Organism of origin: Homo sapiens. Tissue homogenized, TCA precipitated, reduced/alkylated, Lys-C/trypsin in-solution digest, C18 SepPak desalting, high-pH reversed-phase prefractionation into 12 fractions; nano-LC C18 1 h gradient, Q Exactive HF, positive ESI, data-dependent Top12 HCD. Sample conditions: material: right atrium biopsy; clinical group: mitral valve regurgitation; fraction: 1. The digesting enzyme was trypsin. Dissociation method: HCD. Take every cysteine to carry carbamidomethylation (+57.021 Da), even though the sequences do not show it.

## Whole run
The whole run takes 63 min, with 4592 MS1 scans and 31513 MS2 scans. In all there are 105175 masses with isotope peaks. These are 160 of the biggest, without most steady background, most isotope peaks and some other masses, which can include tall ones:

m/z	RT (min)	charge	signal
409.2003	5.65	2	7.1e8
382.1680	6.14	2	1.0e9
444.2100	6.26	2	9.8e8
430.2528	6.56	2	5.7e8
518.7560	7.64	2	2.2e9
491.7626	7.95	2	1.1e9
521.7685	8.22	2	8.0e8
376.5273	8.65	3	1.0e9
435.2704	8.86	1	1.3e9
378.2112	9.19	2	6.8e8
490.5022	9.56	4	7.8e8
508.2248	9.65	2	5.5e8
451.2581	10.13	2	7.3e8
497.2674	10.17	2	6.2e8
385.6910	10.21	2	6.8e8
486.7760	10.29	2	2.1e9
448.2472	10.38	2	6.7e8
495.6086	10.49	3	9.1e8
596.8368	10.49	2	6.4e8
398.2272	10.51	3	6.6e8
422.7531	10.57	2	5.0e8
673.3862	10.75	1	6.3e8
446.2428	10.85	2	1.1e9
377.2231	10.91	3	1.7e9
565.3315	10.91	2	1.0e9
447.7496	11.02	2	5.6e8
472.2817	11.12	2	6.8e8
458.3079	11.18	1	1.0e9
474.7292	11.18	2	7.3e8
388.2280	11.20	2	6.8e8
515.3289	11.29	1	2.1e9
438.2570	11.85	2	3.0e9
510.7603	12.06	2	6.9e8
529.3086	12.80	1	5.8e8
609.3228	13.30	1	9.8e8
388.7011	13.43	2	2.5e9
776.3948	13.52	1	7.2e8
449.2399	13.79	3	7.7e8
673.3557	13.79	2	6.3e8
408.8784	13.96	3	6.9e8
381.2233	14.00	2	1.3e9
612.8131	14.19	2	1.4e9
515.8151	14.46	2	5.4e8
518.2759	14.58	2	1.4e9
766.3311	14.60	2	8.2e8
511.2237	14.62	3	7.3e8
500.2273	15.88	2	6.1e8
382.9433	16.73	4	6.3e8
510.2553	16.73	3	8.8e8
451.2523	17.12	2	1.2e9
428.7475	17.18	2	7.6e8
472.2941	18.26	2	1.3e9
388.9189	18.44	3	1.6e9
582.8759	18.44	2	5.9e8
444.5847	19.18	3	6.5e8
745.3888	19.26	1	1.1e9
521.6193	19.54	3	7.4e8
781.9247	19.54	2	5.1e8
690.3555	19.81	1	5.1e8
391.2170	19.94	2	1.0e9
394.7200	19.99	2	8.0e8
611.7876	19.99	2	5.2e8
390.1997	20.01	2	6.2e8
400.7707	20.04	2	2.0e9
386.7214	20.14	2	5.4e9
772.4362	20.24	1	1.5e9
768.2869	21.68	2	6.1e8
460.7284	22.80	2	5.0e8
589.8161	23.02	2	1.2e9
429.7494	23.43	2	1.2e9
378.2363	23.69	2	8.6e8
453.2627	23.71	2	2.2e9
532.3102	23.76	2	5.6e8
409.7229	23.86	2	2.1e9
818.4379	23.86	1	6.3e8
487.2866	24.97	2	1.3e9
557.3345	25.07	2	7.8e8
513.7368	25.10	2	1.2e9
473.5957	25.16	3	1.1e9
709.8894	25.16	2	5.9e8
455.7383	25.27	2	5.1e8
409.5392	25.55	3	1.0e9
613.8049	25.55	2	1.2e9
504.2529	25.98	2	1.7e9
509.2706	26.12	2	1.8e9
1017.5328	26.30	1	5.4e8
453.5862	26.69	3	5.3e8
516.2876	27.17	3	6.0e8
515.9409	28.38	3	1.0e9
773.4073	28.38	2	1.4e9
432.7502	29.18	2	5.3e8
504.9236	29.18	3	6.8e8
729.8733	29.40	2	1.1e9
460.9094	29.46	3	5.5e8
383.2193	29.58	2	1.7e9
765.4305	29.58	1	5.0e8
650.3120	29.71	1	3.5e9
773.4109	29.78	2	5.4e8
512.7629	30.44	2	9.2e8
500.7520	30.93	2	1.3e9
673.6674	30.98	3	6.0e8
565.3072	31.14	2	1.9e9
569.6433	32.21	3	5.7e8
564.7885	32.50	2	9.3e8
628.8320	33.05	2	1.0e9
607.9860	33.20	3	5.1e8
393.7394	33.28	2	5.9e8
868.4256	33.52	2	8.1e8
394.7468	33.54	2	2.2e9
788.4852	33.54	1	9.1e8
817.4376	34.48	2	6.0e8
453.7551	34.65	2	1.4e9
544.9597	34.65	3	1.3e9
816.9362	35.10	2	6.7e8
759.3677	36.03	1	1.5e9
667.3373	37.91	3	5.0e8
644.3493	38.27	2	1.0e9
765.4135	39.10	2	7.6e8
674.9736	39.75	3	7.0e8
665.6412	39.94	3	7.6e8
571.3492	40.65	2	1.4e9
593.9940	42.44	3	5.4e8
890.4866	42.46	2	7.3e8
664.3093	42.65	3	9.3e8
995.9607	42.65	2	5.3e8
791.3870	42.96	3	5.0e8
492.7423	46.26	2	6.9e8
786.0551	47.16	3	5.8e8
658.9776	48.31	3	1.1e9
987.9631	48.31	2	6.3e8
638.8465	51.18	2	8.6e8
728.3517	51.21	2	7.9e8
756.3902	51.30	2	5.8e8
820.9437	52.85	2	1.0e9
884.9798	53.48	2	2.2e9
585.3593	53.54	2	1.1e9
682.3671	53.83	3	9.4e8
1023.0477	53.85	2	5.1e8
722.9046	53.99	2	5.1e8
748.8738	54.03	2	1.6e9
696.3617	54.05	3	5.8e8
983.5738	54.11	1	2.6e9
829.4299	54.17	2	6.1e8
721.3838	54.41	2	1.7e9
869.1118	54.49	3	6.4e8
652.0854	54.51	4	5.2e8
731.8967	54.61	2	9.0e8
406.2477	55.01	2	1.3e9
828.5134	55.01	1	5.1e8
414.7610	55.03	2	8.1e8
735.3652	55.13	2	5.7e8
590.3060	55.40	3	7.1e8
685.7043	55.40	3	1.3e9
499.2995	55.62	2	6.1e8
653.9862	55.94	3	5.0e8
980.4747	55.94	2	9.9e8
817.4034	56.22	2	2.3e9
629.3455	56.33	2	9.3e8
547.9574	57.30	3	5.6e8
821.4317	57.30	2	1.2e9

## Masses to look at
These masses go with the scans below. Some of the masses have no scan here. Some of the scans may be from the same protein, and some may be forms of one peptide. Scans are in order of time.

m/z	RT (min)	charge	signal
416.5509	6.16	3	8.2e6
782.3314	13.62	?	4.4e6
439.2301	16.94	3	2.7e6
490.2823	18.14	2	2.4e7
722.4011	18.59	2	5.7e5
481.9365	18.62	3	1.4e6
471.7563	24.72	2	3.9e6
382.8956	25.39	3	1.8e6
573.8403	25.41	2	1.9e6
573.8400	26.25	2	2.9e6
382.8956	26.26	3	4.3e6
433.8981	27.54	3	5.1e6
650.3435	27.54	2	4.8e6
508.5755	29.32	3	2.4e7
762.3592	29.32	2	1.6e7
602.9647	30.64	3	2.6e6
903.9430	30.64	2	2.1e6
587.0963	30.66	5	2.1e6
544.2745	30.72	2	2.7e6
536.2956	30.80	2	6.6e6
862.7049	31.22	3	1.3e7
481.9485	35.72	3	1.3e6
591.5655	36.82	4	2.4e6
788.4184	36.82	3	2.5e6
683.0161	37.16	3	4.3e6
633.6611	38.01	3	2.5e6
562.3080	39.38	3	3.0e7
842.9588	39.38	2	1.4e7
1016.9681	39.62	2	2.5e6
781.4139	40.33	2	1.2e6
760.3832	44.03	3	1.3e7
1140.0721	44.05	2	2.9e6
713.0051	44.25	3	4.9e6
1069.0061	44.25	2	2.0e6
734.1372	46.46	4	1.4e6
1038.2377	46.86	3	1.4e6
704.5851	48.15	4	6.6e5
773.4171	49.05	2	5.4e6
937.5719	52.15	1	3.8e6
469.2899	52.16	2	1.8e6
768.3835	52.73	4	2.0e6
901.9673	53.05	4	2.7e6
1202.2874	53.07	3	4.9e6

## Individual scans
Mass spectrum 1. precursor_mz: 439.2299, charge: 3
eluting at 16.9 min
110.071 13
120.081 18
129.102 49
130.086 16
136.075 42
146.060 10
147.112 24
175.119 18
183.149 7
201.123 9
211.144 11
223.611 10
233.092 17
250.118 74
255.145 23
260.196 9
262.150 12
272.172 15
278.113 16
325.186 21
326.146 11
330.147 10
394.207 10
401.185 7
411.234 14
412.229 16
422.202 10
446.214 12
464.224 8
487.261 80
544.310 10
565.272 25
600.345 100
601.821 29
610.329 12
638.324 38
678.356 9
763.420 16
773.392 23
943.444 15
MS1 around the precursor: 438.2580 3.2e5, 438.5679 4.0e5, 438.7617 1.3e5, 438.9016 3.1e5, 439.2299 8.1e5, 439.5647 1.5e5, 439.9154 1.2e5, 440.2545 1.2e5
Potential peptides:
  GRPTPEITW[Oxidation]SR - probable
Source protein: Titin (TTN, Q8WZ42)
Interpreted peaks: 638.324 [b6]; 565.272 [y4]; 255.145 [b5++]; 175.119 [y1]; 412.229 [b4]; 262.150 [y2]; 446.214 [y3-H2O]; 610.329 [a6]; 223.611 [y3-H2O++]; 678.356 [y5]; 464.224 [y3]

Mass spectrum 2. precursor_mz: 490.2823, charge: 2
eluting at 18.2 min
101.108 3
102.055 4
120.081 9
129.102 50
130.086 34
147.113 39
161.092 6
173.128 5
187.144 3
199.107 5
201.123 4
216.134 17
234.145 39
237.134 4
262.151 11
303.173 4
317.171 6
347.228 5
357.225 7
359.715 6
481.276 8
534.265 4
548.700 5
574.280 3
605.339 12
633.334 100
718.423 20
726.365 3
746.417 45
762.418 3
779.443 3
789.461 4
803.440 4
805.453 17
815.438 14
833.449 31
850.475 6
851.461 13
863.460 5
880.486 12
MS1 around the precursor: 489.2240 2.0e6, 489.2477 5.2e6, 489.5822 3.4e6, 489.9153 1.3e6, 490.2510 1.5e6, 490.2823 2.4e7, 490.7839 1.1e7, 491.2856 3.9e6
Potential peptides:
  VTRFEISK - confident
Source protein: Titin (TTN, Q8WZ42)
Interpreted peaks: 633.334 [b5]; 129.102 [y1-H2O]; 746.417 [b6]; 147.113 [y1]; 234.145 [y2]; 130.086 [y1-NH3]; 833.449 [b7]; 718.423 [a6]; 805.453 [a7]; 216.134 [y2-H2O]; 815.438 [b7-H2O]; 605.339 [a5]; 880.486 [y7]; 120.081 [immonium F]; 481.276 [parent-H2O++]; 357.225 [b3]; 317.171 [b5++]; 173.128 [a2]; 347.228 [y3]; 863.460 [y7-NH3]; 534.265 [internal TRFE]; 102.055 [immonium E]; 201.123 [b2]; 779.443 [y6]; 762.418 [y6-NH3]; 101.108 [immonium K]

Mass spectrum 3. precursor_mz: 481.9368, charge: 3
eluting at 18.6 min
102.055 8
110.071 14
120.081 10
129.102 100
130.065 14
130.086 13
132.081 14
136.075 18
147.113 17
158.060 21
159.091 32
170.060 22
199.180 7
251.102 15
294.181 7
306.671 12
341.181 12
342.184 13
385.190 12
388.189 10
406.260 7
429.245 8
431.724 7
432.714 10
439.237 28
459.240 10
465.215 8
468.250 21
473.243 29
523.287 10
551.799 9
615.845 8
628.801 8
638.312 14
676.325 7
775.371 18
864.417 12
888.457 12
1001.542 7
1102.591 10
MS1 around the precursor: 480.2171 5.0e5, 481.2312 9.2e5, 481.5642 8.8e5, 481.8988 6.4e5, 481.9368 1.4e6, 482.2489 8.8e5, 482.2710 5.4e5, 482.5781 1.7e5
Potential peptides:
  VNKTIIHDTQFK - confident
Source protein: Titin (TTN, Q8WZ42)
Interpreted peaks: 129.102 [y1-H2O]; 775.371 [y6]; 147.113 [y1]; 110.071 [immonium H]; 638.312 [y5]; 130.086 [y1-NH3]; 888.457 [y7]; 388.189 [y6++]; 120.081 [immonium F]; 523.287 [y4]; 1102.591 [y9]; 551.799 [y9++]; 615.845 [y10++]; 294.181 [y2]; 1001.542 [y8]

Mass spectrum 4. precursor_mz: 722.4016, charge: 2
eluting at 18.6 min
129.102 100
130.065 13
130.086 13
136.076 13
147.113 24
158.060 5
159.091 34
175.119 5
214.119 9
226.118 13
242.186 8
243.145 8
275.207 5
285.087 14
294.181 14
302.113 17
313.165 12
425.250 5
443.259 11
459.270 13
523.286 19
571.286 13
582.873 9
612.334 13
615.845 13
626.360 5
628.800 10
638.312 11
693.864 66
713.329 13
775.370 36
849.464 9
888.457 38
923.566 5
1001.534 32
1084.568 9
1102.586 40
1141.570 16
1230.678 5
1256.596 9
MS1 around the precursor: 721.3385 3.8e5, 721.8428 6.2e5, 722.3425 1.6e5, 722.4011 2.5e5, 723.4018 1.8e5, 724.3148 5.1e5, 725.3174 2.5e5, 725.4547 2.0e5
Same neutral mass as scan 3, in a different charge state and at about the same time. Recurring here: scan 3's y2, y4, y5, y6, y7, y8, y9 and y10++.
Potential peptides:
  VNKTIIHDTQFK - confident
Source protein: Titin (TTN, Q8WZ42)
Interpreted peaks: 129.102 [y1-H2O]; 1102.586 [y9]; 888.457 [y7]; 775.370 [y6]; 1001.534 [y8]; 147.113 [y1]; 523.286 [y4]; 294.181 [y2]; 615.845 [y10++]; 130.086 [y1-NH3]; 638.312 [y5]; 443.259 [b4]; 214.119 [b2]; 1084.568 [y9-H2O]; 1230.678 [y10]; 425.250 [b4-H2O]

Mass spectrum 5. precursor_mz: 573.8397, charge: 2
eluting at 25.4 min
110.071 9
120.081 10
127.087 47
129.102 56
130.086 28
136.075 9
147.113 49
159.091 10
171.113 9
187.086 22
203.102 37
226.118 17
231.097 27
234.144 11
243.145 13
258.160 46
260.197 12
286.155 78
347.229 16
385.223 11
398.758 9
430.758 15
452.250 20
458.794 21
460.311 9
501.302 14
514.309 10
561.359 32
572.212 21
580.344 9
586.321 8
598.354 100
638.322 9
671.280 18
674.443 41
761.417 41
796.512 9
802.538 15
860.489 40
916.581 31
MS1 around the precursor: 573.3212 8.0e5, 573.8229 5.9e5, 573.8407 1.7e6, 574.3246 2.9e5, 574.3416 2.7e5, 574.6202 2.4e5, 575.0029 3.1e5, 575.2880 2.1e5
Potential peptides:
  TENKITLSIK - confident
Source protein: Titin (TTN, Q8WZ42)
Interpreted peaks: 129.102 [y1-H2O]; 147.113 [y1]; 674.443 [y6]; 203.102 [a2]; 561.359 [y5]; 916.581 [y8]; 130.086 [y1-NH3]; 231.097 [b2]; 458.794 [y8++]; 347.229 [y3]; 802.538 [y7]; 260.197 [y2]; 514.309 [y9-H2O++]; 460.311 [y4]; 586.321 [b5]

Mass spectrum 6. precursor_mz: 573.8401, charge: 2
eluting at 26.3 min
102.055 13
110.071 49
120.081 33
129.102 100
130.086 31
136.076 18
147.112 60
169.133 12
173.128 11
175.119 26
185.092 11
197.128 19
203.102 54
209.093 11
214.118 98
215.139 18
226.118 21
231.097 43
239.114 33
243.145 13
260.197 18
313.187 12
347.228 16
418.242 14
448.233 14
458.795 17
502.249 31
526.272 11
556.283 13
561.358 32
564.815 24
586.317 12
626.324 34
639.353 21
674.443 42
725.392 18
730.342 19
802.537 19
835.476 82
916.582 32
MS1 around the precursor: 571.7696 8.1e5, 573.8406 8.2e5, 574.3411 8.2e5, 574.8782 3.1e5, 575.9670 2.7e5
The same precursor as scan 5. Shared peaks include scan 5's y1, y2, y3, y5, y6, y7, y8 and y8++.
Potential peptides:
  TENKITLSIK - confident
Source protein: Titin (TTN, Q8WZ42)
Interpreted peaks: 129.102 [y1-H2O]; 147.112 [y1]; 203.102 [a2]; 231.097 [b2]; 674.443 [y6]; 916.582 [y8]; 561.358 [y5]; 130.086 [y1-NH3]; 802.537 [y7]; 260.197 [y2]; 458.795 [y8++]; 347.228 [y3]; 102.055 [immonium E]; 586.317 [b5]
Probable co-eluting peptide: VNVPVIGGHAGK (2+), giving 214.118 [b2]; 313.187 [b3]; 526.272 [y6]; 639.353 [y7]; 835.476 [y9]

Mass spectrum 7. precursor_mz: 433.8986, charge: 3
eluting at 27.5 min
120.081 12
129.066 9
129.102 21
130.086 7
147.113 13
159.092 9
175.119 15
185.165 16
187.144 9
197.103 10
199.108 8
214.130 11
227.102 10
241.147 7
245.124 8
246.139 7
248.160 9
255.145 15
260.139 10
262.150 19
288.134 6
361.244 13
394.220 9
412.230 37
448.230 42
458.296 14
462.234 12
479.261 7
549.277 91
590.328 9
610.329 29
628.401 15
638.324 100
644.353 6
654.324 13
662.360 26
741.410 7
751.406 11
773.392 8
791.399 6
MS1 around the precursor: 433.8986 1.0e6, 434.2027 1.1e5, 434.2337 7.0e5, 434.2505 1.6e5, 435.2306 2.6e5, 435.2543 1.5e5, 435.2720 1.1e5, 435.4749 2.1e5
Relative to scan 1, the neutral mass is about 15.99 Da lighter. Shared peaks include that scan's b4, b5++, b6, y1 and y2. Moved by the same mass: that scan's y3 to 448.230, y4 to 549.277, y5 to 662.360.
Potential peptides:
  GRPTPEITWSR - confident
Source protein: Titin (TTN, Q8WZ42)
Interpreted peaks: 638.324 [b6]; 549.277 [y4]; 448.230 [y3]; 412.230 [b4]; 610.329 [a6]; 662.360 [y5]; 262.150 [y2]; 255.145 [b5++]; 175.119 [y1]; 214.130 [b2]; 751.406 [b7]; 227.102 [internal PE]; 197.103 [b2-NH3]; 260.139 [internal TW-CO]; 159.092 [immonium W]; 394.220 [b4-H2O]; 245.124 [y2-NH3]; 773.392 [y6-H2O]; 199.108 [internal PT]; 246.139 [b5-H2O++]; 644.353 [y5-H2O]; 791.399 [y6]; 288.134 [internal TW]

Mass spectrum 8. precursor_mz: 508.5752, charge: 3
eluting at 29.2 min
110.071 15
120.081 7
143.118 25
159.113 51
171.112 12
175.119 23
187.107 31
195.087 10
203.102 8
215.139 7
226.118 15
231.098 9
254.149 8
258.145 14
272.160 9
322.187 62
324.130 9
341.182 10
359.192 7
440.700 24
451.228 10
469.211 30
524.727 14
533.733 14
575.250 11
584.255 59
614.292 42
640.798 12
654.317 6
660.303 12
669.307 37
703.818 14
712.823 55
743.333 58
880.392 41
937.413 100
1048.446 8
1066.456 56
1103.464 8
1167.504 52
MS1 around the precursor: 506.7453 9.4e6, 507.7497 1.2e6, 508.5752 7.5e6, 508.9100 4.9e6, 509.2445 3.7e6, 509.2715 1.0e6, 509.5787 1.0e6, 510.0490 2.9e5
Potential peptides:
  VSGLTEGHEYEFR - confident
Source protein: Titin (TTN, Q8WZ42)
Interpreted peaks: 937.413 [y7]; 322.187 [y2]; 584.255 [y9++]; 743.333 [y5]; 1066.456 [y8]; 712.823 [y12++]; 1167.504 [y9]; 159.113 [a2]; 614.292 [y4]; 880.392 [y6]; 669.307 [y11++]; 187.107 [b2]; 469.211 [y7++]; 143.118 [internal GL-CO]; 440.700 [y6++]; 175.119 [y1]; 110.071 [immonium H]; 226.118 [y3++]; 258.145 [internal SGL]; 533.733 [y8++]; 524.727 [y8-H2O++]; 703.818 [y12-H2O++]; 660.303 [y11-H2O++]; 640.798 [y10++]; 171.112 [internal GL]; 575.250 [y9-H2O++]; 451.228 [y3]; 195.087 [internal GH]; 324.130 [internal EGH]; 231.098 [internal TE]; 272.160 [internal GLT]; 1048.446 [y8-H2O]; 203.102 [internal TE-CO]; 254.149 [internal GLT-H2O]; 215.139 [internal LT]; 120.081 [immonium F]; 359.192 [internal SGLT]

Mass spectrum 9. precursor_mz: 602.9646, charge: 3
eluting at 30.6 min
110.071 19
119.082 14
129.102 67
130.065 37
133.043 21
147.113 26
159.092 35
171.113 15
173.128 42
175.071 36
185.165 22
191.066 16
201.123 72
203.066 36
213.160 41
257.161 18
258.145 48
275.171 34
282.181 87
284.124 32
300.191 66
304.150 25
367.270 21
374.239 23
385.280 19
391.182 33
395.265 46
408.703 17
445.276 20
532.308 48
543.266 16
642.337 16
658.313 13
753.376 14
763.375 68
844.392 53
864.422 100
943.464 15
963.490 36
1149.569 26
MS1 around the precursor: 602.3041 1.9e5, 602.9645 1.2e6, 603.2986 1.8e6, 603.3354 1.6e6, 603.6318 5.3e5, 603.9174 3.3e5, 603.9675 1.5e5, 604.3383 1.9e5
Potential peptides:
  DSVNNKWVTCASAVQK - confident
Source protein: Titin (TTN, Q8WZ42)
Interpreted peaks: 864.422 [y8]; 201.123 [internal VT]; 763.375 [y7]; 129.102 [y1-H2O]; 844.392 [b7]; 532.308 [y5]; 258.145 [y2-NH3]; 173.128 [internal VT-CO]; 175.071 [a2]; 963.490 [y9]; 203.066 [b2]; 159.092 [immonium W]; 275.171 [y2]; 284.124 [b3-H2O]; 1149.569 [y10]; 147.113 [y1]; 374.239 [y3]; 133.043 [immonium C(cam)]; 445.276 [y4]; 257.161 [y2-H2O]; 543.266 [internal NNKW]; 943.464 [b8]; 171.113 [internal AV]; 753.376 [y13++]; 658.313 [b6]

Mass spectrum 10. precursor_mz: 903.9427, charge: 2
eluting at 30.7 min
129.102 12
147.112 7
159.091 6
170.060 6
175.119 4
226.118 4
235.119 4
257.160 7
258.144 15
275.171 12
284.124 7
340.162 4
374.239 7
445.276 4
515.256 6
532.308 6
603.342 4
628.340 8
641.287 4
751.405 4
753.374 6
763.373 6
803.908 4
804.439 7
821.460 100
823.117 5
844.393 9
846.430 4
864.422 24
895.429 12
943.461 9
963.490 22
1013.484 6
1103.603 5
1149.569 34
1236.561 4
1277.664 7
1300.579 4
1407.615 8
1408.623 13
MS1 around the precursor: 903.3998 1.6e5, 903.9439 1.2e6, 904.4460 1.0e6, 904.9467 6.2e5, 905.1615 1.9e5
The same neutral mass as scan 9, at another charge and at about the same time. Shared peaks include that scan's y3, y4, y5, y7, y8, y9, y10 and y13++.
Potential peptides:
  DSVNNKWVTCASAVQK - confident
Source protein: Titin (TTN, Q8WZ42)
Interpreted peaks: 1149.569 [y10]; 864.422 [y8]; 963.490 [y9]; 258.144 [y2-NH3]; 129.102 [y1-H2O]; 895.429 [parent-NH3++]; 275.171 [y2]; 844.393 [b7]; 943.461 [b8]; 284.124 [b3-H2O]; 374.239 [y3]; 1277.664 [y11]; 257.160 [y2-H2O]; 147.112 [y1]; 159.091 [immonium W]; 763.373 [y7]; 532.308 [y5]; 753.374 [y13++]; 641.287 [b6-NH3]; 846.430 [y15++]; 603.342 [y6]; 445.276 [y4]

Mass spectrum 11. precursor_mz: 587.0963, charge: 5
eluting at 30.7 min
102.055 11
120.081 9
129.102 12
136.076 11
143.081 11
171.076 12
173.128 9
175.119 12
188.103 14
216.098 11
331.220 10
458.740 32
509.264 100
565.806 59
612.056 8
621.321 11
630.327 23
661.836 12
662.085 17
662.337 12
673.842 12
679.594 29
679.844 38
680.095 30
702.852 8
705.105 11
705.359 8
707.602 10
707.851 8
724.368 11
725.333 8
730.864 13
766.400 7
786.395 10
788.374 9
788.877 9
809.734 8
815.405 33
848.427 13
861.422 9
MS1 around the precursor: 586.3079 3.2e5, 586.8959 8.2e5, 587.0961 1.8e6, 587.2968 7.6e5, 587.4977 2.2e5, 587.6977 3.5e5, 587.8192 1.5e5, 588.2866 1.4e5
Potential peptides:
  NTATVSWKRPVDDGGSEITGYHVERR as its M+1 isotope - confident
Source protein: Titin (TTN, Q8WZ42)
Interpreted peaks: 509.264 [y8++]; 565.806 [y9++]; 815.405 [y21+++]; 458.740 [y7++]; 630.327 [y10++]; 188.103 [a2]; 730.864 [y13++]; 848.427 [y22+++]; 175.119 [y1]; 673.842 [y11++]; 216.098 [b2]; 102.055 [immonium E]; 136.076 [immonium Y]; 724.368 [y19+++]; 621.321 [y10-H2O++]; 331.220 [y2]; 786.395 [y20+++]; 788.877 [y14++ isotope]; 788.374 [y14++]

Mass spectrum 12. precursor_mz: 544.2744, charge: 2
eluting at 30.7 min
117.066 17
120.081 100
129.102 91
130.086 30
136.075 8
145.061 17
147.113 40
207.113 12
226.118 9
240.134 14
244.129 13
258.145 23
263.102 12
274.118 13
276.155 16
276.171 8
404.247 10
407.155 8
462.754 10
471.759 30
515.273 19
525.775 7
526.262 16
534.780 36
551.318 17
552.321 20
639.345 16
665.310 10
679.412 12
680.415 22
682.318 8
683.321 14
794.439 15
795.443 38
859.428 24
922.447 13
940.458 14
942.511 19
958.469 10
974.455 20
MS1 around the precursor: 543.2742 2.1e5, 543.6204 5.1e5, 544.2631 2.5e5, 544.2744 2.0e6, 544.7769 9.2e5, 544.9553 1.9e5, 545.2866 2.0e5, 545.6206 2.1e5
Potential peptides:
  IDGYITSYR - probable
Source protein: Titin (TTN, Q8WZ42)
Interpreted peaks: 859.428 [y7]; 258.145 [a3]; 974.455 [y8]; 526.262 [y4]; 639.345 [y5]; 136.075 [immonium Y]

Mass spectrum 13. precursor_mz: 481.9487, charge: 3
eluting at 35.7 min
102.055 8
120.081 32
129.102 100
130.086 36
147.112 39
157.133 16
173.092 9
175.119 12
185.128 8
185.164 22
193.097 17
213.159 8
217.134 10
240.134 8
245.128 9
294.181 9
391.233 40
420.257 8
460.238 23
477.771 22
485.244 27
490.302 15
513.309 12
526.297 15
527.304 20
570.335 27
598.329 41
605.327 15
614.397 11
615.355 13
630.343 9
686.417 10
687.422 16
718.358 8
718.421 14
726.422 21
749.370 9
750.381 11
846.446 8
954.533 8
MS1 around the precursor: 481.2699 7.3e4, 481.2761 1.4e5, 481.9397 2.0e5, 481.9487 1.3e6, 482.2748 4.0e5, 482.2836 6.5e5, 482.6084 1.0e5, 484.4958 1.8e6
Potential peptides:
  AREQLKIDVPFK - confident
Source protein: Titin (TTN, Q8WZ42)
Interpreted peaks: 129.102 [y1-H2O]; 598.329 [b5]; 391.233 [y3]; 147.112 [y1]; 130.086 [y1-NH3]; 120.081 [immonium F]; 485.244 [b4]; 570.335 [a5]; 477.771 [b8++]; 726.422 [b6]; 527.304 [b9++]; 490.302 [y4]; 605.327 [y5]; 217.134 [internal PF-CO]; 294.181 [y2]; 245.128 [internal PF]; 420.257 [b7++]; 954.533 [b8]; 102.055 [immonium E]

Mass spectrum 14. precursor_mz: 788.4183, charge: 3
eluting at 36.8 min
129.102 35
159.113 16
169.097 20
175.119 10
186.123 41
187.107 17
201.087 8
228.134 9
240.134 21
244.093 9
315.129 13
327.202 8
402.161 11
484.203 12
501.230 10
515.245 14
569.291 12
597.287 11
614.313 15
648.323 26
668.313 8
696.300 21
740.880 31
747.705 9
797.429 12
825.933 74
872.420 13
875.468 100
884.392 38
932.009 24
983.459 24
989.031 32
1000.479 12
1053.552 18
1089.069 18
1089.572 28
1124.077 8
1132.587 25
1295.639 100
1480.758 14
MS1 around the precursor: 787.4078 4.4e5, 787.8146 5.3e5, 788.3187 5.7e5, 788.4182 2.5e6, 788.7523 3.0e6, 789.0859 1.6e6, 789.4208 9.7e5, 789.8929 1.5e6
Potential peptides:
  VSAENIVGIGKPSKVSECYVAR - confident
Source protein: Titin (TTN, Q8WZ42)
Interpreted peaks: 875.468 [y16++]; 1295.639 [y11]; 825.933 [y15++]; 186.123 [internal GK]; 884.392 [y7]; 989.031 [y18++]; 740.880 [y13++]; 1089.572 [y20++ isotope]; 648.323 [y11++]; 1132.587 [y21++]; 932.009 [y17++]; 983.459 [y8]; 240.134 [b3-H2O]; 169.097 [b2-H2O]; 1089.069 [y20++]; 1053.552 [y19++]; 187.107 [b2]; 159.113 [a2]; 614.313 [b6]; 1480.758 [y13]; 315.129 [internal AEN]; 797.429 [y14++]; 484.203 [b5-NH3]; 597.287 [b6-NH3]; 402.161 [internal SAEN]; 501.230 [b5]; 175.119 [y1]; 244.093 [internal EN]; 228.134 [internal NI]; 668.313 [y5]; 201.087 [internal AE]; 327.202 [internal NIV]; 1124.077 [y21-NH3++]

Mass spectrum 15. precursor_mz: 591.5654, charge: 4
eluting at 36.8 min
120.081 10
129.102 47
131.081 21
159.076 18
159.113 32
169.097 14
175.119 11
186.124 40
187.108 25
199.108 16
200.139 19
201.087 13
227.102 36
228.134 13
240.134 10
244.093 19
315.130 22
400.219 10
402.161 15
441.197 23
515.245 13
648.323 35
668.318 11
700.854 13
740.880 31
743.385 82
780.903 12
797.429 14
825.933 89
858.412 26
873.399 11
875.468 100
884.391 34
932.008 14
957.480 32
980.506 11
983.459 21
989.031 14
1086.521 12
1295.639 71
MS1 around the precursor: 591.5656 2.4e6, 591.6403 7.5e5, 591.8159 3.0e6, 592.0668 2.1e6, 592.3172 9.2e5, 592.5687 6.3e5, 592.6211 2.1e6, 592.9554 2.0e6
The same neutral mass as scan 14, in a different charge state and at about the same time. The peaks in common include scan 14's y11, y11++, y13++, y14++, y15++, y16++, y17++ and y18++.
Potential peptides:
  VSAENIVGIGKPSKVSECYVAR - confident
Source protein: Titin (TTN, Q8WZ42)
Interpreted peaks: 875.468 [y16++]; 825.933 [y15++]; 1295.639 [y11]; 186.124 [internal GK]; 648.323 [y11++]; 884.391 [y7]; 159.113 [a2]; 740.880 [y13++]; 187.108 [b2]; 315.130 [internal AEN]; 131.081 [internal SA-CO]; 983.459 [y8]; 244.093 [internal EN]; 200.139 [internal NI-CO]; 159.076 [internal SA]; 402.161 [internal SAEN]; 169.097 [b2-H2O]; 989.031 [y18++]; 932.008 [y17++]; 797.429 [y14++]; 201.087 [internal AE]; 228.134 [internal NI]; 175.119 [y1]; 668.318 [y5]; 240.134 [b3-H2O]

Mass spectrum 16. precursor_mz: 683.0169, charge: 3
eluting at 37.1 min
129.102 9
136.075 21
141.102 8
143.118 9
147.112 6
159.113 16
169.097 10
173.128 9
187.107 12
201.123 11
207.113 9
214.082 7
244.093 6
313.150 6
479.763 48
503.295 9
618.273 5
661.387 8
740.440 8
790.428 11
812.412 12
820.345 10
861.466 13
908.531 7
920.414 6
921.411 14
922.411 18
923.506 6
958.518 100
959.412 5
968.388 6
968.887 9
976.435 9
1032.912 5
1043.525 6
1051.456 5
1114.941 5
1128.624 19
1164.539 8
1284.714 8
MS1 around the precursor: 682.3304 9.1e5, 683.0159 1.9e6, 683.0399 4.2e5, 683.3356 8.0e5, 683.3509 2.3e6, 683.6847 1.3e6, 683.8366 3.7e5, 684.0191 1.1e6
Potential peptides:
  VSGENEFGVGIPAETKEGVK - confident
Source protein: Titin (TTN, Q8WZ42)
Interpreted peaks: 958.518 [y9]; 479.763 [y9++]; 1128.624 [y11]; 159.113 [a2]; 861.466 [y8]; 187.107 [b2]; 790.428 [y7]; 169.097 [b2-H2O]; 820.345 [b8]; 976.435 [b10]; 129.102 [y1-H2O]; 1284.714 [y13]; 661.387 [y6]; 147.112 [y1]; 244.093 [internal EN]; 959.412 [b10-NH3]

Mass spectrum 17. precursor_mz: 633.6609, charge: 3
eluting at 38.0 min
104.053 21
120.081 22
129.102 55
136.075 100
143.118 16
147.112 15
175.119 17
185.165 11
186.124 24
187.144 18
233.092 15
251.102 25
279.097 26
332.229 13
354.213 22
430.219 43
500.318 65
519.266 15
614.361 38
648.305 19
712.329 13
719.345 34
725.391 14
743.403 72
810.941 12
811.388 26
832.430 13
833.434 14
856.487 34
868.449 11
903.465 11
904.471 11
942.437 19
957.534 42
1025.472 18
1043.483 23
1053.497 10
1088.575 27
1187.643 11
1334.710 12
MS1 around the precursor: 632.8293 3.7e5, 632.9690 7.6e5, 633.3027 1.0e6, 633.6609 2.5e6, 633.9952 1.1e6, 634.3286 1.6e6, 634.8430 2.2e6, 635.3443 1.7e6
Potential peptides:
  YDTGKFVMTIENPAGKK - confident
Source protein: Titin (TTN, Q8WZ42)
Interpreted peaks: 136.075 [immonium Y]; 743.403 [y7]; 500.318 [y5]; 129.102 [y1-H2O]; 957.534 [y9]; 614.361 [y6]; 856.487 [y8]; 1088.575 [y10]; 279.097 [b2]; 251.102 [a2]; 186.124 [internal GK]; 1043.483 [b9]; 354.213 [internal PAGK]; 120.081 [immonium F]; 104.053 [immonium M]; 942.437 [b8]; 1025.472 [b9-H2O]; 147.112 [y1]; 725.391 [y7-H2O]; 712.329 [b6]; 332.229 [y3]; 810.941 [y15++]; 1334.710 [y12]; 1187.643 [y11]; 868.449 [y16++]

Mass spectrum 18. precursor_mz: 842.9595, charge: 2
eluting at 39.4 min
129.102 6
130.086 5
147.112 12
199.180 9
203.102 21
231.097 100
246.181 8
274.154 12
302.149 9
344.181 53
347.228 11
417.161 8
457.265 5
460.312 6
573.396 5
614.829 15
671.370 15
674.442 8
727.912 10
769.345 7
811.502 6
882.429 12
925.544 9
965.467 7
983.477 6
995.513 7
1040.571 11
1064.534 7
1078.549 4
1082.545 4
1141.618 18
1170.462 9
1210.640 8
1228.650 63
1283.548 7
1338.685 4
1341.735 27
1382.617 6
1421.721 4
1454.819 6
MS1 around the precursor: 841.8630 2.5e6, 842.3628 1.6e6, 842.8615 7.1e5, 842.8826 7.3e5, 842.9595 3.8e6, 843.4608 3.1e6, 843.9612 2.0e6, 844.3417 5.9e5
Potential peptides:
  TEIISTDNHTLLTVK - confident
Source protein: Titin (TTN, Q8WZ42)
Interpreted peaks: 231.097 [b2]; 1228.650 [y11]; 344.181 [b3]; 1341.735 [y12]; 203.102 [a2]; 1141.618 [y10]; 671.370 [y12++]; 614.829 [y11++]; 147.112 [y1]; 347.228 [y3]; 1040.571 [y9]; 727.912 [y13++]; 925.544 [y8]; 1210.640 [y11-H2O]; 246.181 [y2]; 674.442 [y6]; 460.312 [y4]; 1454.819 [y13]; 129.102 [y1-H2O]; 811.502 [y7]; 130.086 [y1-NH3]; 457.265 [b4]; 573.396 [y5]; 1421.721 [b13-H2O]; 1338.685 [b12]

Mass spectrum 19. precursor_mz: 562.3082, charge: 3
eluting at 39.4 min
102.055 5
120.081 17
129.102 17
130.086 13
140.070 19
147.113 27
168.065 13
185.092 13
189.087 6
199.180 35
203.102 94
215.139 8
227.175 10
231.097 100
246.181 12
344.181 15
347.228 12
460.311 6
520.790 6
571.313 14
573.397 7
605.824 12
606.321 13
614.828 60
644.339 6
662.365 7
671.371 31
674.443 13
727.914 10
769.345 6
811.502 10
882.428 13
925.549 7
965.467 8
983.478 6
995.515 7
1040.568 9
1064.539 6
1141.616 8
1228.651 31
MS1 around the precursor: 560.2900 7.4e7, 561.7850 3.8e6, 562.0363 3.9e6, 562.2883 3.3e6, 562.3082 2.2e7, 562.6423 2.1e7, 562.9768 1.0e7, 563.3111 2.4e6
Same neutral mass as scan 18, in a different charge state and at about the same time. Shared peaks include that scan's y7, y8, y9, y10, y11, y11++, y12++ and y13++.
Potential peptides:
  TEIISTDNHTLLTVK - confident
Source protein: Titin (TTN, Q8WZ42)
Interpreted peaks: 231.097 [b2]; 203.102 [a2]; 614.828 [y11++]; 199.180 [internal II-CO]; 671.371 [y12++]; 1228.651 [y11]; 147.113 [y1]; 129.102 [y1-H2O]; 344.181 [b3]; 571.313 [y10++]; 130.086 [y1-NH3]; 674.443 [y6]; 606.321 [y11-NH3++]; 246.181 [y2]; 347.228 [y3]; 605.824 [y11-H2O++]; 227.175 [internal II]; 811.502 [y7]; 727.914 [y13++]; 1040.568 [y9]; 215.139 [internal TL]; 1141.616 [y10]; 925.549 [y8]; 573.397 [y5]; 662.365 [y12-H2O++]; 460.311 [y4]; 520.790 [y9++]; 189.087 [internal ST]; 102.055 [immonium E]

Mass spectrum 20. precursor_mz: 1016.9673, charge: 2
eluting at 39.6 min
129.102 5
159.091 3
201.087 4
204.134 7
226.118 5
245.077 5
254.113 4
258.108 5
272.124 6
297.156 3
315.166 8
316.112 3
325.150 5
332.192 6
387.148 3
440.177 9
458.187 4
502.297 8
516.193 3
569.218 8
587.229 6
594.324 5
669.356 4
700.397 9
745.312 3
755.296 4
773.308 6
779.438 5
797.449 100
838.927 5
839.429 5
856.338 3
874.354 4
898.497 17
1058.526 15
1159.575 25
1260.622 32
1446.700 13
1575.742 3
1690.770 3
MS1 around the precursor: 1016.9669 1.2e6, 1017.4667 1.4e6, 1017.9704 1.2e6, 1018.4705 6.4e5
Potential peptides:
  EAAADEWTTCTPPTGLQGK - confident
Source protein: Titin (TTN, Q8WZ42)
Interpreted peaks: 797.449 [y8]; 1260.622 [y12]; 1159.575 [y11]; 898.497 [y9]; 1058.526 [y10]; 1446.700 [y13]; 700.397 [y7]; 440.177 [b5-H2O]; 502.297 [y5]; 569.218 [b6-H2O]; 315.166 [y3-NH3]; 204.134 [y2]; 272.124 [b3]; 587.229 [b6]; 332.192 [y3]; 773.308 [b7]; 594.324 [internal PPTGLQ]; 258.108 [internal AAD]; 779.438 [y8-H2O]; 129.102 [y1-H2O]; 245.077 [internal DE]; 325.150 [b4-H2O]; 254.113 [b3-H2O]; 458.187 [b5]; 874.354 [b8]; 201.087 [b2]; 755.296 [b7-H2O]; 856.338 [b8-H2O]; 316.112 [internal ADE]; 1575.742 [y14]; 1690.770 [y15]; 387.148 [internal AADE]; 745.312 [a7]; 159.091 [immonium W]

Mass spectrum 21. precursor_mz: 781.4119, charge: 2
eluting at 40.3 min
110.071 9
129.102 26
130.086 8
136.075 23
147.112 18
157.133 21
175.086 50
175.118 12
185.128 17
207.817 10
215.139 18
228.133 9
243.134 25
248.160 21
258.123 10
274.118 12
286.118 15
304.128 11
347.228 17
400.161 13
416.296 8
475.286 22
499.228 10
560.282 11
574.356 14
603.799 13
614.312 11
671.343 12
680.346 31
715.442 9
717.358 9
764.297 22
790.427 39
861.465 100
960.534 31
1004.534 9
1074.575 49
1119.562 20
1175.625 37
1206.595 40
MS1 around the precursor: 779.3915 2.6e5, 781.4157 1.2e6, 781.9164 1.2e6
Potential peptides:
  LAW[Oxidation]TNVASEVQVTK - probable
Source protein: Titin (TTN, Q8WZ42)
Interpreted peaks: 861.465 [y8]; 1074.575 [y10]; 790.427 [y7]; 1175.625 [y11]; 960.534 [y9]; 680.346 [y12-H2O++]; 129.102 [y1-H2O]; 475.286 [y4]; 248.160 [y2]; 157.133 [a2]; 147.112 [y1]; 347.228 [y3]; 185.128 [b2]; 286.118 [internal W[Oxidation]T-H2O]; 574.356 [y5]; 274.118 [internal AW[Oxidation]]; 304.128 [internal W[Oxidation]T]; 228.133 [internal VQ]; 130.086 [y1-NH3]

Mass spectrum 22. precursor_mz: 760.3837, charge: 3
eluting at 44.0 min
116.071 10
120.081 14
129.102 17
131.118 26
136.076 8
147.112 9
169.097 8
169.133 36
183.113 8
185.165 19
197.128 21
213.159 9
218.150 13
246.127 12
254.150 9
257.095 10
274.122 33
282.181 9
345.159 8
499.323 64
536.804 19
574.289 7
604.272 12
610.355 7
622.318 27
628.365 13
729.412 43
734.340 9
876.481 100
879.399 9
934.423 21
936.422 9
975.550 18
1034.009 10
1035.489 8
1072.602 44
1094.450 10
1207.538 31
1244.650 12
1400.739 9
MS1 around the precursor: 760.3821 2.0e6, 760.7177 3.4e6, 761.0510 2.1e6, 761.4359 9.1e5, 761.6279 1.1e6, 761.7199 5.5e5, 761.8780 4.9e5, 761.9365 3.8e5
Potential peptides:
  ICAENKYGVGDPVFTEPAIAK - confident
Source protein: Titin (TTN, Q8WZ42)
Interpreted peaks: 876.481 [y8]; 499.323 [y5]; 1072.602 [y10]; 729.412 [y7]; 169.133 [internal PV-CO]; 274.122 [b2]; 1207.538 [b11]; 197.128 [internal PV]; 536.804 [y10++]; 975.550 [y9]; 129.102 [y1-H2O]; 120.081 [immonium F]; 218.150 [y2]; 628.365 [y6]; 246.127 [a2]; 1244.650 [y12]; 604.272 [b11++]; 879.399 [b7]; 936.422 [b8]; 282.181 [internal PAI]; 147.112 [y1]; 1400.739 [y14]; 136.076 [immonium Y]; 1035.489 [b9]; 169.097 [internal PA]; 345.159 [b3]; 574.289 [internal PVFTE]; 610.355 [y6-H2O]

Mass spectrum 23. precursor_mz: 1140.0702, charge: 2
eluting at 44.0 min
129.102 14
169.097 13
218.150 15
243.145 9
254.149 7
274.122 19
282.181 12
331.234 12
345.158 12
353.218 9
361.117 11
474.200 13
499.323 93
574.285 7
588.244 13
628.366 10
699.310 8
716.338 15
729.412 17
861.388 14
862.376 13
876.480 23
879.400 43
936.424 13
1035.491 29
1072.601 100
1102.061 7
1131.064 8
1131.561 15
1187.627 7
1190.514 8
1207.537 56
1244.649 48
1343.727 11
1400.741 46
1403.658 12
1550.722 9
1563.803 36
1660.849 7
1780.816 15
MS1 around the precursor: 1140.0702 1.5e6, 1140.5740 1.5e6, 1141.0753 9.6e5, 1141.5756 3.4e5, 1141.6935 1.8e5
Same neutral mass as scan 22, at another charge and at about the same time. The peaks in common include scan 22's y2, y5, y6, y7, y8, y10, y12 and y14.
Potential peptides:
  ICAENKYGVGDPVFTEPAIAK - confident
Source protein: Titin (TTN, Q8WZ42)
Interpreted peaks: 1072.601 [y10]; 499.323 [y5]; 1207.537 [b11]; 1244.649 [y12]; 1400.741 [y14]; 879.400 [b7]; 1563.803 [y15]; 1035.491 [b9]; 876.480 [y8]; 274.122 [b2]; 729.412 [y7]; 1780.816 [b16]; 218.150 [y2]; 1131.561 [parent-NH3++]; 716.338 [b6]; 861.388 [b7-H2O]; 129.102 [y1-H2O]; 169.097 [internal PA]; 588.244 [b5]; 474.200 [b4]; 862.376 [b7-NH3]; 936.424 [b8]; 345.158 [b3]; 1403.658 [b13]; 282.181 [internal PAI]; 331.234 [y3]; 1343.727 [y13]; 361.117 [internal CAE]; 628.366 [y6]; 353.218 [internal PAIA]; 1550.722 [b14]; 243.145 [internal NK]; 699.310 [b6-NH3]; 1190.514 [b11-NH3]; 1131.064 [parent-H2O++]; 1187.627 [y11]; 574.285 [internal PVFTE]

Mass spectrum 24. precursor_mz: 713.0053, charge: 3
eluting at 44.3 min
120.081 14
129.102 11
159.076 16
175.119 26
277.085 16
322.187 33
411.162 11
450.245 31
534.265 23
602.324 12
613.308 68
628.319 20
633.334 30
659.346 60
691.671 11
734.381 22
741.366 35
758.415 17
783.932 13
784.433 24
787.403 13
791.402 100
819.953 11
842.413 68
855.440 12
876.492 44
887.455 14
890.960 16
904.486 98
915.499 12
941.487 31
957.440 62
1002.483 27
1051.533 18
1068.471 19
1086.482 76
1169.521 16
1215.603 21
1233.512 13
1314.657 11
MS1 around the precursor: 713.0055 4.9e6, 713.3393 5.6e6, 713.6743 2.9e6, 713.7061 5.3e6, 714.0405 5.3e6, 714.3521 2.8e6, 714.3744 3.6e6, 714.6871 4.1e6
Potential peptides:
  TRFEVTGLM[Oxidation]EDTQYQFR - confident
Source protein: Titin (TTN, Q8WZ42)
Interpreted peaks: 791.402 [b7]; 904.486 [b8]; 1086.482 [y8]; 613.308 [y4]; 842.413 [y6]; 957.440 [y7]; 876.492 [a8]; 741.366 [y5]; 322.187 [y2]; 450.245 [y3]; 633.334 [b5]; 175.119 [y1]; 534.265 [b4]; 734.381 [b6]; 1068.471 [y8-H2O]; 277.085 [internal M[Oxidation]E]; 159.076 [internal TG]; 1169.521 [y9-CH4SO]; 120.081 [immonium F]; 887.455 [b8-NH3]; 1233.512 [y9]; 691.671 [parent-CH4SO+++]

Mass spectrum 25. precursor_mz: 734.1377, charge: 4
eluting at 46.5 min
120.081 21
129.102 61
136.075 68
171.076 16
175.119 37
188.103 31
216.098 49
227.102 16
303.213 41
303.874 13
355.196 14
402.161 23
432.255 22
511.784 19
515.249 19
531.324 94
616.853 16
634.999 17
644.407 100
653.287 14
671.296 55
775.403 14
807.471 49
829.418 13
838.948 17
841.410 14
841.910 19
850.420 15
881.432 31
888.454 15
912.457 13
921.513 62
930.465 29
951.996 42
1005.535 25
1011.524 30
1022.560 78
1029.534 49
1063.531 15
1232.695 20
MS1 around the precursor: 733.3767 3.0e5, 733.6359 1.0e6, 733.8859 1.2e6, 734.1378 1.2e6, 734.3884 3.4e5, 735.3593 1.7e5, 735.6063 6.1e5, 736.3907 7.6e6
Potential peptides:
  DSVTLSW[Dioxidation]EPPLIDGGAKITNYIVEKR - unlikely
Source protein: Titin (TTN, Q8WZ42), if the peptide is right
Interpreted peaks: 644.407 [y5]; 531.324 [y4]; 1022.560 [y8]; 136.075 [immonium Y]; 921.513 [y7]; 216.098 [internal TN]; 807.471 [y6]; 303.213 [y2]; 175.119 [y1]; 188.103 [internal TN-CO]; 1005.535 [y8-NH3]; 432.255 [y3]; 511.784 [y8++]; 227.102 [internal EP]

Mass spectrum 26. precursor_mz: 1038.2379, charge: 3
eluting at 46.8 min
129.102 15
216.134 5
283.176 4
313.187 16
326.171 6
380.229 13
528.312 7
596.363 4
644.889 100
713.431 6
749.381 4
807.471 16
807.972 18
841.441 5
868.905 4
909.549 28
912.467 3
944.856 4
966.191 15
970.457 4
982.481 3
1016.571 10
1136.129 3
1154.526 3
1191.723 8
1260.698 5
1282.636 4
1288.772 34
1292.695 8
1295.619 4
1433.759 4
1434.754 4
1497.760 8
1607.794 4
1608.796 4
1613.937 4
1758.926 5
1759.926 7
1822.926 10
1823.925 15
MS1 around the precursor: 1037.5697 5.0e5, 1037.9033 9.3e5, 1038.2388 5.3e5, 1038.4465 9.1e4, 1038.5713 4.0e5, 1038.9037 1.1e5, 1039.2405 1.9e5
Potential peptides:
  SKPSKPSEPM[Oxidation]LALDPIDPPGKPVPLNITR as its M+2 isotope - probable
Source protein: Titin (TTN, Q8WZ42)
Interpreted peaks: 644.889 [y12++]; 1288.772 [y12]; 909.549 [y8]; 807.972 [y15++ isotope]; 313.187 [b3]; 807.471 [y15++]; 1823.925 [b17 isotope]; 380.229 [internal PPGK]; 1822.926 [b17]; 1497.760 [b14]; 1191.723 [y11]; 1759.926 [b17-CH4SO isotope]; 528.312 [b5]; 713.431 [y6]; 326.171 [internal LDP]; 841.441 [b8]; 216.134 [b2]; 1758.926 [b17-CH4SO]; 1434.754 [b14-CH4SO isotope]; 1613.937 [y15]; 596.363 [y11++]; 283.176 [internal PGK]; 749.381 [b14++]; 1433.759 [b14-CH4SO]

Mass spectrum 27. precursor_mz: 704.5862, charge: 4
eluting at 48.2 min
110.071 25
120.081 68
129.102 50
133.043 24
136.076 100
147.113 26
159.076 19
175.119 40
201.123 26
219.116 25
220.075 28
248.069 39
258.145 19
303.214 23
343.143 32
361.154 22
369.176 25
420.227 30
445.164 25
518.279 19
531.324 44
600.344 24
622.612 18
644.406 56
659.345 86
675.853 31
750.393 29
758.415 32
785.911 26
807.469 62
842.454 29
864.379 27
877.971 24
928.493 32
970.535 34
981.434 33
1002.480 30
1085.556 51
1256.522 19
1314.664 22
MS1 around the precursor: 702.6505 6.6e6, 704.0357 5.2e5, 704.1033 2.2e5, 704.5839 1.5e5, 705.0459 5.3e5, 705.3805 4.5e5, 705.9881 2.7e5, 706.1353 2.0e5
Potential peptides:
  CSLSWGRPQEDGGADIDYYIVEKR as its M+1 isotope - probable
Source protein: Titin (TTN, Q8WZ42)
Interpreted peaks: 136.076 [immonium Y]; 807.469 [y6]; 644.406 [y5]; 1085.556 [y8]; 531.324 [y4]; 175.119 [y1]; 248.069 [b2]; 970.535 [y7]; 343.143 [b3-H2O]; 220.075 [a2]; 201.123 [internal SL]; 133.043 [a1]; 303.214 [y2]; 361.154 [b3]; 258.145 [internal EK]

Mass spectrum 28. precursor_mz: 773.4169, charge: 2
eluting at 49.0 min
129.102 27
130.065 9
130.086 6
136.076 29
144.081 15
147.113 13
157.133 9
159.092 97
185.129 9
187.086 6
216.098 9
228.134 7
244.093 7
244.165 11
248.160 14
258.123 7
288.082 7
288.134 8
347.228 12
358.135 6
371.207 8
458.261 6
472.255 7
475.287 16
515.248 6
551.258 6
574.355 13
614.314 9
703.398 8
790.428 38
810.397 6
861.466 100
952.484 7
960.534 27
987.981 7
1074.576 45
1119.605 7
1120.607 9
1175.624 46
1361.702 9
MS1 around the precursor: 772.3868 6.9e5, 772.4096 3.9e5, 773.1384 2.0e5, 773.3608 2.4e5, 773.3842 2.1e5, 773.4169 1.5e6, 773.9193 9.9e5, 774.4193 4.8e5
Relative to scan 21, the neutral mass is about 15.99 Da lighter. Shared peaks include scan 21's y3, y4, y5, y7, y8, y9, y10 and y11.
Potential peptides:
  LAWTNVASEVQVTK - confident
Source protein: Titin (TTN, Q8WZ42)
Interpreted peaks: 861.466 [y8]; 159.092 [immonium W]; 1175.624 [y11]; 1074.576 [y10]; 790.428 [y7]; 960.534 [y9]; 129.102 [y1-H2O]; 475.287 [y4]; 248.160 [y2]; 574.355 [y5]; 147.113 [y1]; 347.228 [y3]; 157.133 [a2]; 185.129 [b2]; 1361.702 [y12]; 216.098 [internal TN]; 703.398 [y6]; 288.134 [internal WT]; 371.207 [b3]; 258.123 [internal AW]; 228.134 [internal VQ]; 472.255 [b4]; 458.261 [y4-NH3]; 130.086 [y1-NH3]

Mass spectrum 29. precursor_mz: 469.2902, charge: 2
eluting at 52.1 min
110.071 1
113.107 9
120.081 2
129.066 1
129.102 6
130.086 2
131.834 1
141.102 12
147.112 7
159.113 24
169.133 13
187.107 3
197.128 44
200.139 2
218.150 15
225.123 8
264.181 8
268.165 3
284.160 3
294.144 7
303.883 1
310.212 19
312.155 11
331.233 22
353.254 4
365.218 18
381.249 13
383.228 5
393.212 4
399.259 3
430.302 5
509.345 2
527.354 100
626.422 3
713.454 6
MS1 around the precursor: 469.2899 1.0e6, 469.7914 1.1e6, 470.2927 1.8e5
Potential peptides:
  [Gln->pyro-Glu]-QLSVPVIAK - confident
Source protein: Titin (TTN, Q8WZ42)
Interpreted peaks: 527.354 [y5]; 197.128 [a2]; 159.113 [internal SV-CO]; 331.233 [y3]; 310.212 [internal PVI]; 218.150 [y2]; 381.249 [internal PVIA]; 312.155 [b3]; 264.181 [y5++]; 225.123 [b2]; 294.144 [b3-H2O]; 147.112 [y1]; 713.454 [y7]; 129.102 [y1-H2O]; 383.228 [internal SVPV]; 430.302 [y4]; 393.212 [b4-H2O]; 187.107 [internal SV]; 626.422 [y6]; 284.160 [a3]; 130.086 [y1-NH3]; 200.139 [y2-H2O]

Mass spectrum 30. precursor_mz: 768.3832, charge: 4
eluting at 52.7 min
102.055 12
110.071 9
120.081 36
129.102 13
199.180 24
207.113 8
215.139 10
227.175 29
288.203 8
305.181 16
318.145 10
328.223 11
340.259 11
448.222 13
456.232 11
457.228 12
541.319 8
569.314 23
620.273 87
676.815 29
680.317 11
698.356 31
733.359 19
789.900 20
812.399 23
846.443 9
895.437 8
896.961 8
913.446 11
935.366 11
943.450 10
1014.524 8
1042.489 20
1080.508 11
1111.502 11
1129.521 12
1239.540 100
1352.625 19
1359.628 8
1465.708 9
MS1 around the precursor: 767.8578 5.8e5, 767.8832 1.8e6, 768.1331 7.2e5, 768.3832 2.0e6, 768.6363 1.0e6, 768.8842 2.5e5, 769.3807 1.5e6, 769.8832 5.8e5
Potential peptides:
  NRANIENTESFTLLIIPECNRYDTGK as its M+2 isotope - confident
Source protein: Titin (TTN, Q8WZ42)
Interpreted peaks: 1239.540 [y10]; 620.273 [y10++]; 120.081 [immonium F]; 698.356 [b6]; 676.815 [y11++]; 227.175 [internal LL]; 199.180 [internal LL-CO]; 812.399 [b7]; 569.314 [b5]; 789.900 [y13++]; 1042.489 [b9]; 733.359 [y12++]; 1352.625 [y11]; 305.181 [y3]; 129.102 [y1-H2O]; 448.222 [b8-H2O++]; 102.055 [immonium E]; 1129.521 [b10]; 457.228 [b8++]; 913.446 [b8]; 328.223 [internal TLL]; 340.259 [internal LLI]; 456.232 [b4]; 1111.502 [b10-H2O]; 680.317 [b12-H2O++]; 215.139 [internal TL]; 846.443 [y14++]; 1465.708 [y12]; 895.437 [b8-H2O]; 541.319 [a5]; 896.961 [y15++]; 1359.628 [b12-H2O]

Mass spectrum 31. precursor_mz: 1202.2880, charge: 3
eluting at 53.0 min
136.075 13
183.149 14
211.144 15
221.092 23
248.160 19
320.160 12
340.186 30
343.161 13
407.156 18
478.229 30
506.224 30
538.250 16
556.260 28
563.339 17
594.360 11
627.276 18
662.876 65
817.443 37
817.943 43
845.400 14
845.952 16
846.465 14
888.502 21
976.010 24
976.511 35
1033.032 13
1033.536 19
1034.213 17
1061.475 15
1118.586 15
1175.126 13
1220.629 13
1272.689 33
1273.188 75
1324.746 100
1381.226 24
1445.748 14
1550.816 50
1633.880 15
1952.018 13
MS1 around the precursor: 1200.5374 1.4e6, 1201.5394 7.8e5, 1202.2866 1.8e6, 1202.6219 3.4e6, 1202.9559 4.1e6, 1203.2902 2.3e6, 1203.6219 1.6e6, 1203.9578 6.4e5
Potential peptides:
  YGVGEPLESEPVLAVNPYGPPDPPKNPEVTTITK - probable
Source protein: Titin (TTN, Q8WZ42)
Interpreted peaks: 1324.746 [y12]; 1273.188 [y24++ isotope]; 662.876 [y12++]; 817.943 [y15++ isotope]; 817.443 [y15++]; 976.511 [y18++ isotope]; 1272.689 [y24++]; 478.229 [a5]; 340.186 [internal EPL]; 506.224 [b5]; 556.260 [internal PLESE]; 976.010 [y18++]; 221.092 [b2]; 888.502 [y8]; 1033.536 [y19++ isotope]; 248.160 [y2]; 627.276 [internal PYGPPD]; 563.339 [y5]; 845.952 [y16++]; 1633.880 [y15]; 1061.475 [b10]; 211.144 [internal PL]; 183.149 [internal PL-CO]; 845.400 [b8]; 136.075 [immonium Y]; 1033.032 [y19++]; 343.161 [internal GVGE]; 320.160 [b3]; 594.360 [internal PVLAVN]

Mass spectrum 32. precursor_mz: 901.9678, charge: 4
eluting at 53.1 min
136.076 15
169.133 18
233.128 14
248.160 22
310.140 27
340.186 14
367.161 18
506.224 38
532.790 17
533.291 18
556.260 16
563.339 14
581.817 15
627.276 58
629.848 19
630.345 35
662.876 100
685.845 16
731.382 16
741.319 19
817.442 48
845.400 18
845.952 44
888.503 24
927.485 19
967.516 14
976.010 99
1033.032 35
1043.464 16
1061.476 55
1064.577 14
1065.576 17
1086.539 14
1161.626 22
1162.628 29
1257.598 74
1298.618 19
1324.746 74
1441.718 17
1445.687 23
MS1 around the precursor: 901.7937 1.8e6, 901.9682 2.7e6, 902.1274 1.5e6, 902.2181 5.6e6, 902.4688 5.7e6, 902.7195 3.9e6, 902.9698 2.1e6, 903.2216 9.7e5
The same neutral mass as scan 31, in a different charge state and at about the same time. Recurring here: scan 31's y5, y8, y12, y12++, y15++, y16++, y18++ and y19++.
Potential peptides:
  YGVGEPLESEPVLAVNPYGPPDPPKNPEVTTITK - probable
Source protein: Titin (TTN, Q8WZ42)
Interpreted peaks: 662.876 [y12++]; 976.010 [y18++]; 1324.746 [y12]; 1257.598 [b12]; 627.276 [internal PYGPPD]; 1061.476 [b10]; 817.442 [y15++]; 845.952 [y16++]; 506.224 [b5]; 1033.032 [y19++]; 310.140 [internal PPD]; 888.503 [y8]; 248.160 [y2]; 927.485 [y17++]; 845.400 [b8]; 367.161 [internal GPPD]; 1441.718 [b14]; 556.260 [internal PLESE]; 1043.464 [b10-H2O]; 136.076 [immonium Y]; 563.339 [y5]; 340.186 [internal EPL]
Probable co-eluting peptide: VREAFQPQEPDFPPPPPDLEQLR (3+), giving 731.382 [b6]; 967.516 [y8]; 1064.577 [y9]; 1161.626 [y10]

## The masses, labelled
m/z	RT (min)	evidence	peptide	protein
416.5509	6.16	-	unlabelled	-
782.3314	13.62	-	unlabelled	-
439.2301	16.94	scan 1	GRPTPEITW[Oxidation]SR	TTN
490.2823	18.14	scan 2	VTRFEISK	TTN
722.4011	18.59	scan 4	VNKTIIHDTQFK	TTN
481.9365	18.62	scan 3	VNKTIIHDTQFK	TTN
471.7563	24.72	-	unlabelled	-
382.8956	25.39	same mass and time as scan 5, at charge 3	TENKITLSIK	TTN
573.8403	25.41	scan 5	TENKITLSIK	TTN
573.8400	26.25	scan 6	TENKITLSIK	TTN
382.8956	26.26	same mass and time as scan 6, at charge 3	TENKITLSIK	TTN
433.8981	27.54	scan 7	GRPTPEITWSR	TTN
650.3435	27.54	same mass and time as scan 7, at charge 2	GRPTPEITWSR	TTN
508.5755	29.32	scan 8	VSGLTEGHEYEFR	TTN
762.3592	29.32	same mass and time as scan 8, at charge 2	VSGLTEGHEYEFR	TTN
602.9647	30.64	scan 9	DSVNNKWVTCASAVQK	TTN
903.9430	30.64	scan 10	DSVNNKWVTCASAVQK	TTN
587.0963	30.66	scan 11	NTATVSWKRPVDDGGSEITGYHVERR as its M+1 isotope	TTN
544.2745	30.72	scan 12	IDGYITSYR	TTN
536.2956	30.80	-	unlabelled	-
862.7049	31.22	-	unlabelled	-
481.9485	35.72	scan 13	AREQLKIDVPFK	TTN
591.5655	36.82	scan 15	VSAENIVGIGKPSKVSECYVAR	TTN
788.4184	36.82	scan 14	VSAENIVGIGKPSKVSECYVAR	TTN
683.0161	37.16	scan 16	VSGENEFGVGIPAETKEGVK	TTN
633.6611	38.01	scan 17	YDTGKFVMTIENPAGKK	TTN
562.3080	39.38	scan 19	TEIISTDNHTLLTVK	TTN
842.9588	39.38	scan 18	TEIISTDNHTLLTVK	TTN
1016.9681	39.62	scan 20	EAAADEWTTCTPPTGLQGK	TTN
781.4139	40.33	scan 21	LAW[Oxidation]TNVASEVQVTK	TTN
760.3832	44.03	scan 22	ICAENKYGVGDPVFTEPAIAK	TTN
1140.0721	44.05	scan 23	ICAENKYGVGDPVFTEPAIAK	TTN
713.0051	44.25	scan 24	TRFEVTGLM[Oxidation]EDTQYQFR	TTN
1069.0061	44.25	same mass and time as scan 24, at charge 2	TRFEVTGLM[Oxidation]EDTQYQFR	TTN
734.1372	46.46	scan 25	DSVTLSW[Dioxidation]EPPLIDGGAKITNYIVEKR (only a guess)	TTN, if the peptide is right
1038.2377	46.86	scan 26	SKPSKPSEPM[Oxidation]LALDPIDPPGKPVPLNITR as its M+2 isotope	TTN
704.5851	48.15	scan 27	CSLSWGRPQEDGGADIDYYIVEKR as its M+1 isotope	TTN
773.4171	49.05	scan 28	LAWTNVASEVQVTK	TTN
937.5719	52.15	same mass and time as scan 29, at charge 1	[Gln->pyro-Glu]-QLSVPVIAK	TTN
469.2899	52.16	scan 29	[Gln->pyro-Glu]-QLSVPVIAK	TTN
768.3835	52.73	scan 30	NRANIENTESFTLLIIPECNRYDTGK as its M+2 isotope	TTN
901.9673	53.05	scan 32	YGVGEPLESEPVLAVNPYGPPDPPKNPEVTTITK	TTN
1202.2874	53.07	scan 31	YGVGEPLESEPVLAVNPYGPPDPPKNPEVTTITK	TTN

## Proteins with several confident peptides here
- Scans 1, 2, 3, 4, 5, 6, 7, 8, 9, 10, 11, 12, 13, 14, 15, 16, 17, 18, 19, 20, 21, 22, 23, 24, 26, 27, 28, 29, 30, 31 and 32: 22 peptides of Titin (TTN, Q8WZ42). These scans cover residues 19757-19765, 20389-20409, 20574-20590, 21044-21059, 21513-21538, 21746-21783, 22269-22297, 22527-22540, 22562-22595, 22643-22655, 23061-23069, 23342-23363, 24399-24410, 24904-24911, 24977-24987, 25970-25988, 26335-26346, 26763-26777, 26827-26850, 27278-27297 and 28542-28551 of its 34350 residues. Scan 25 may belong here too.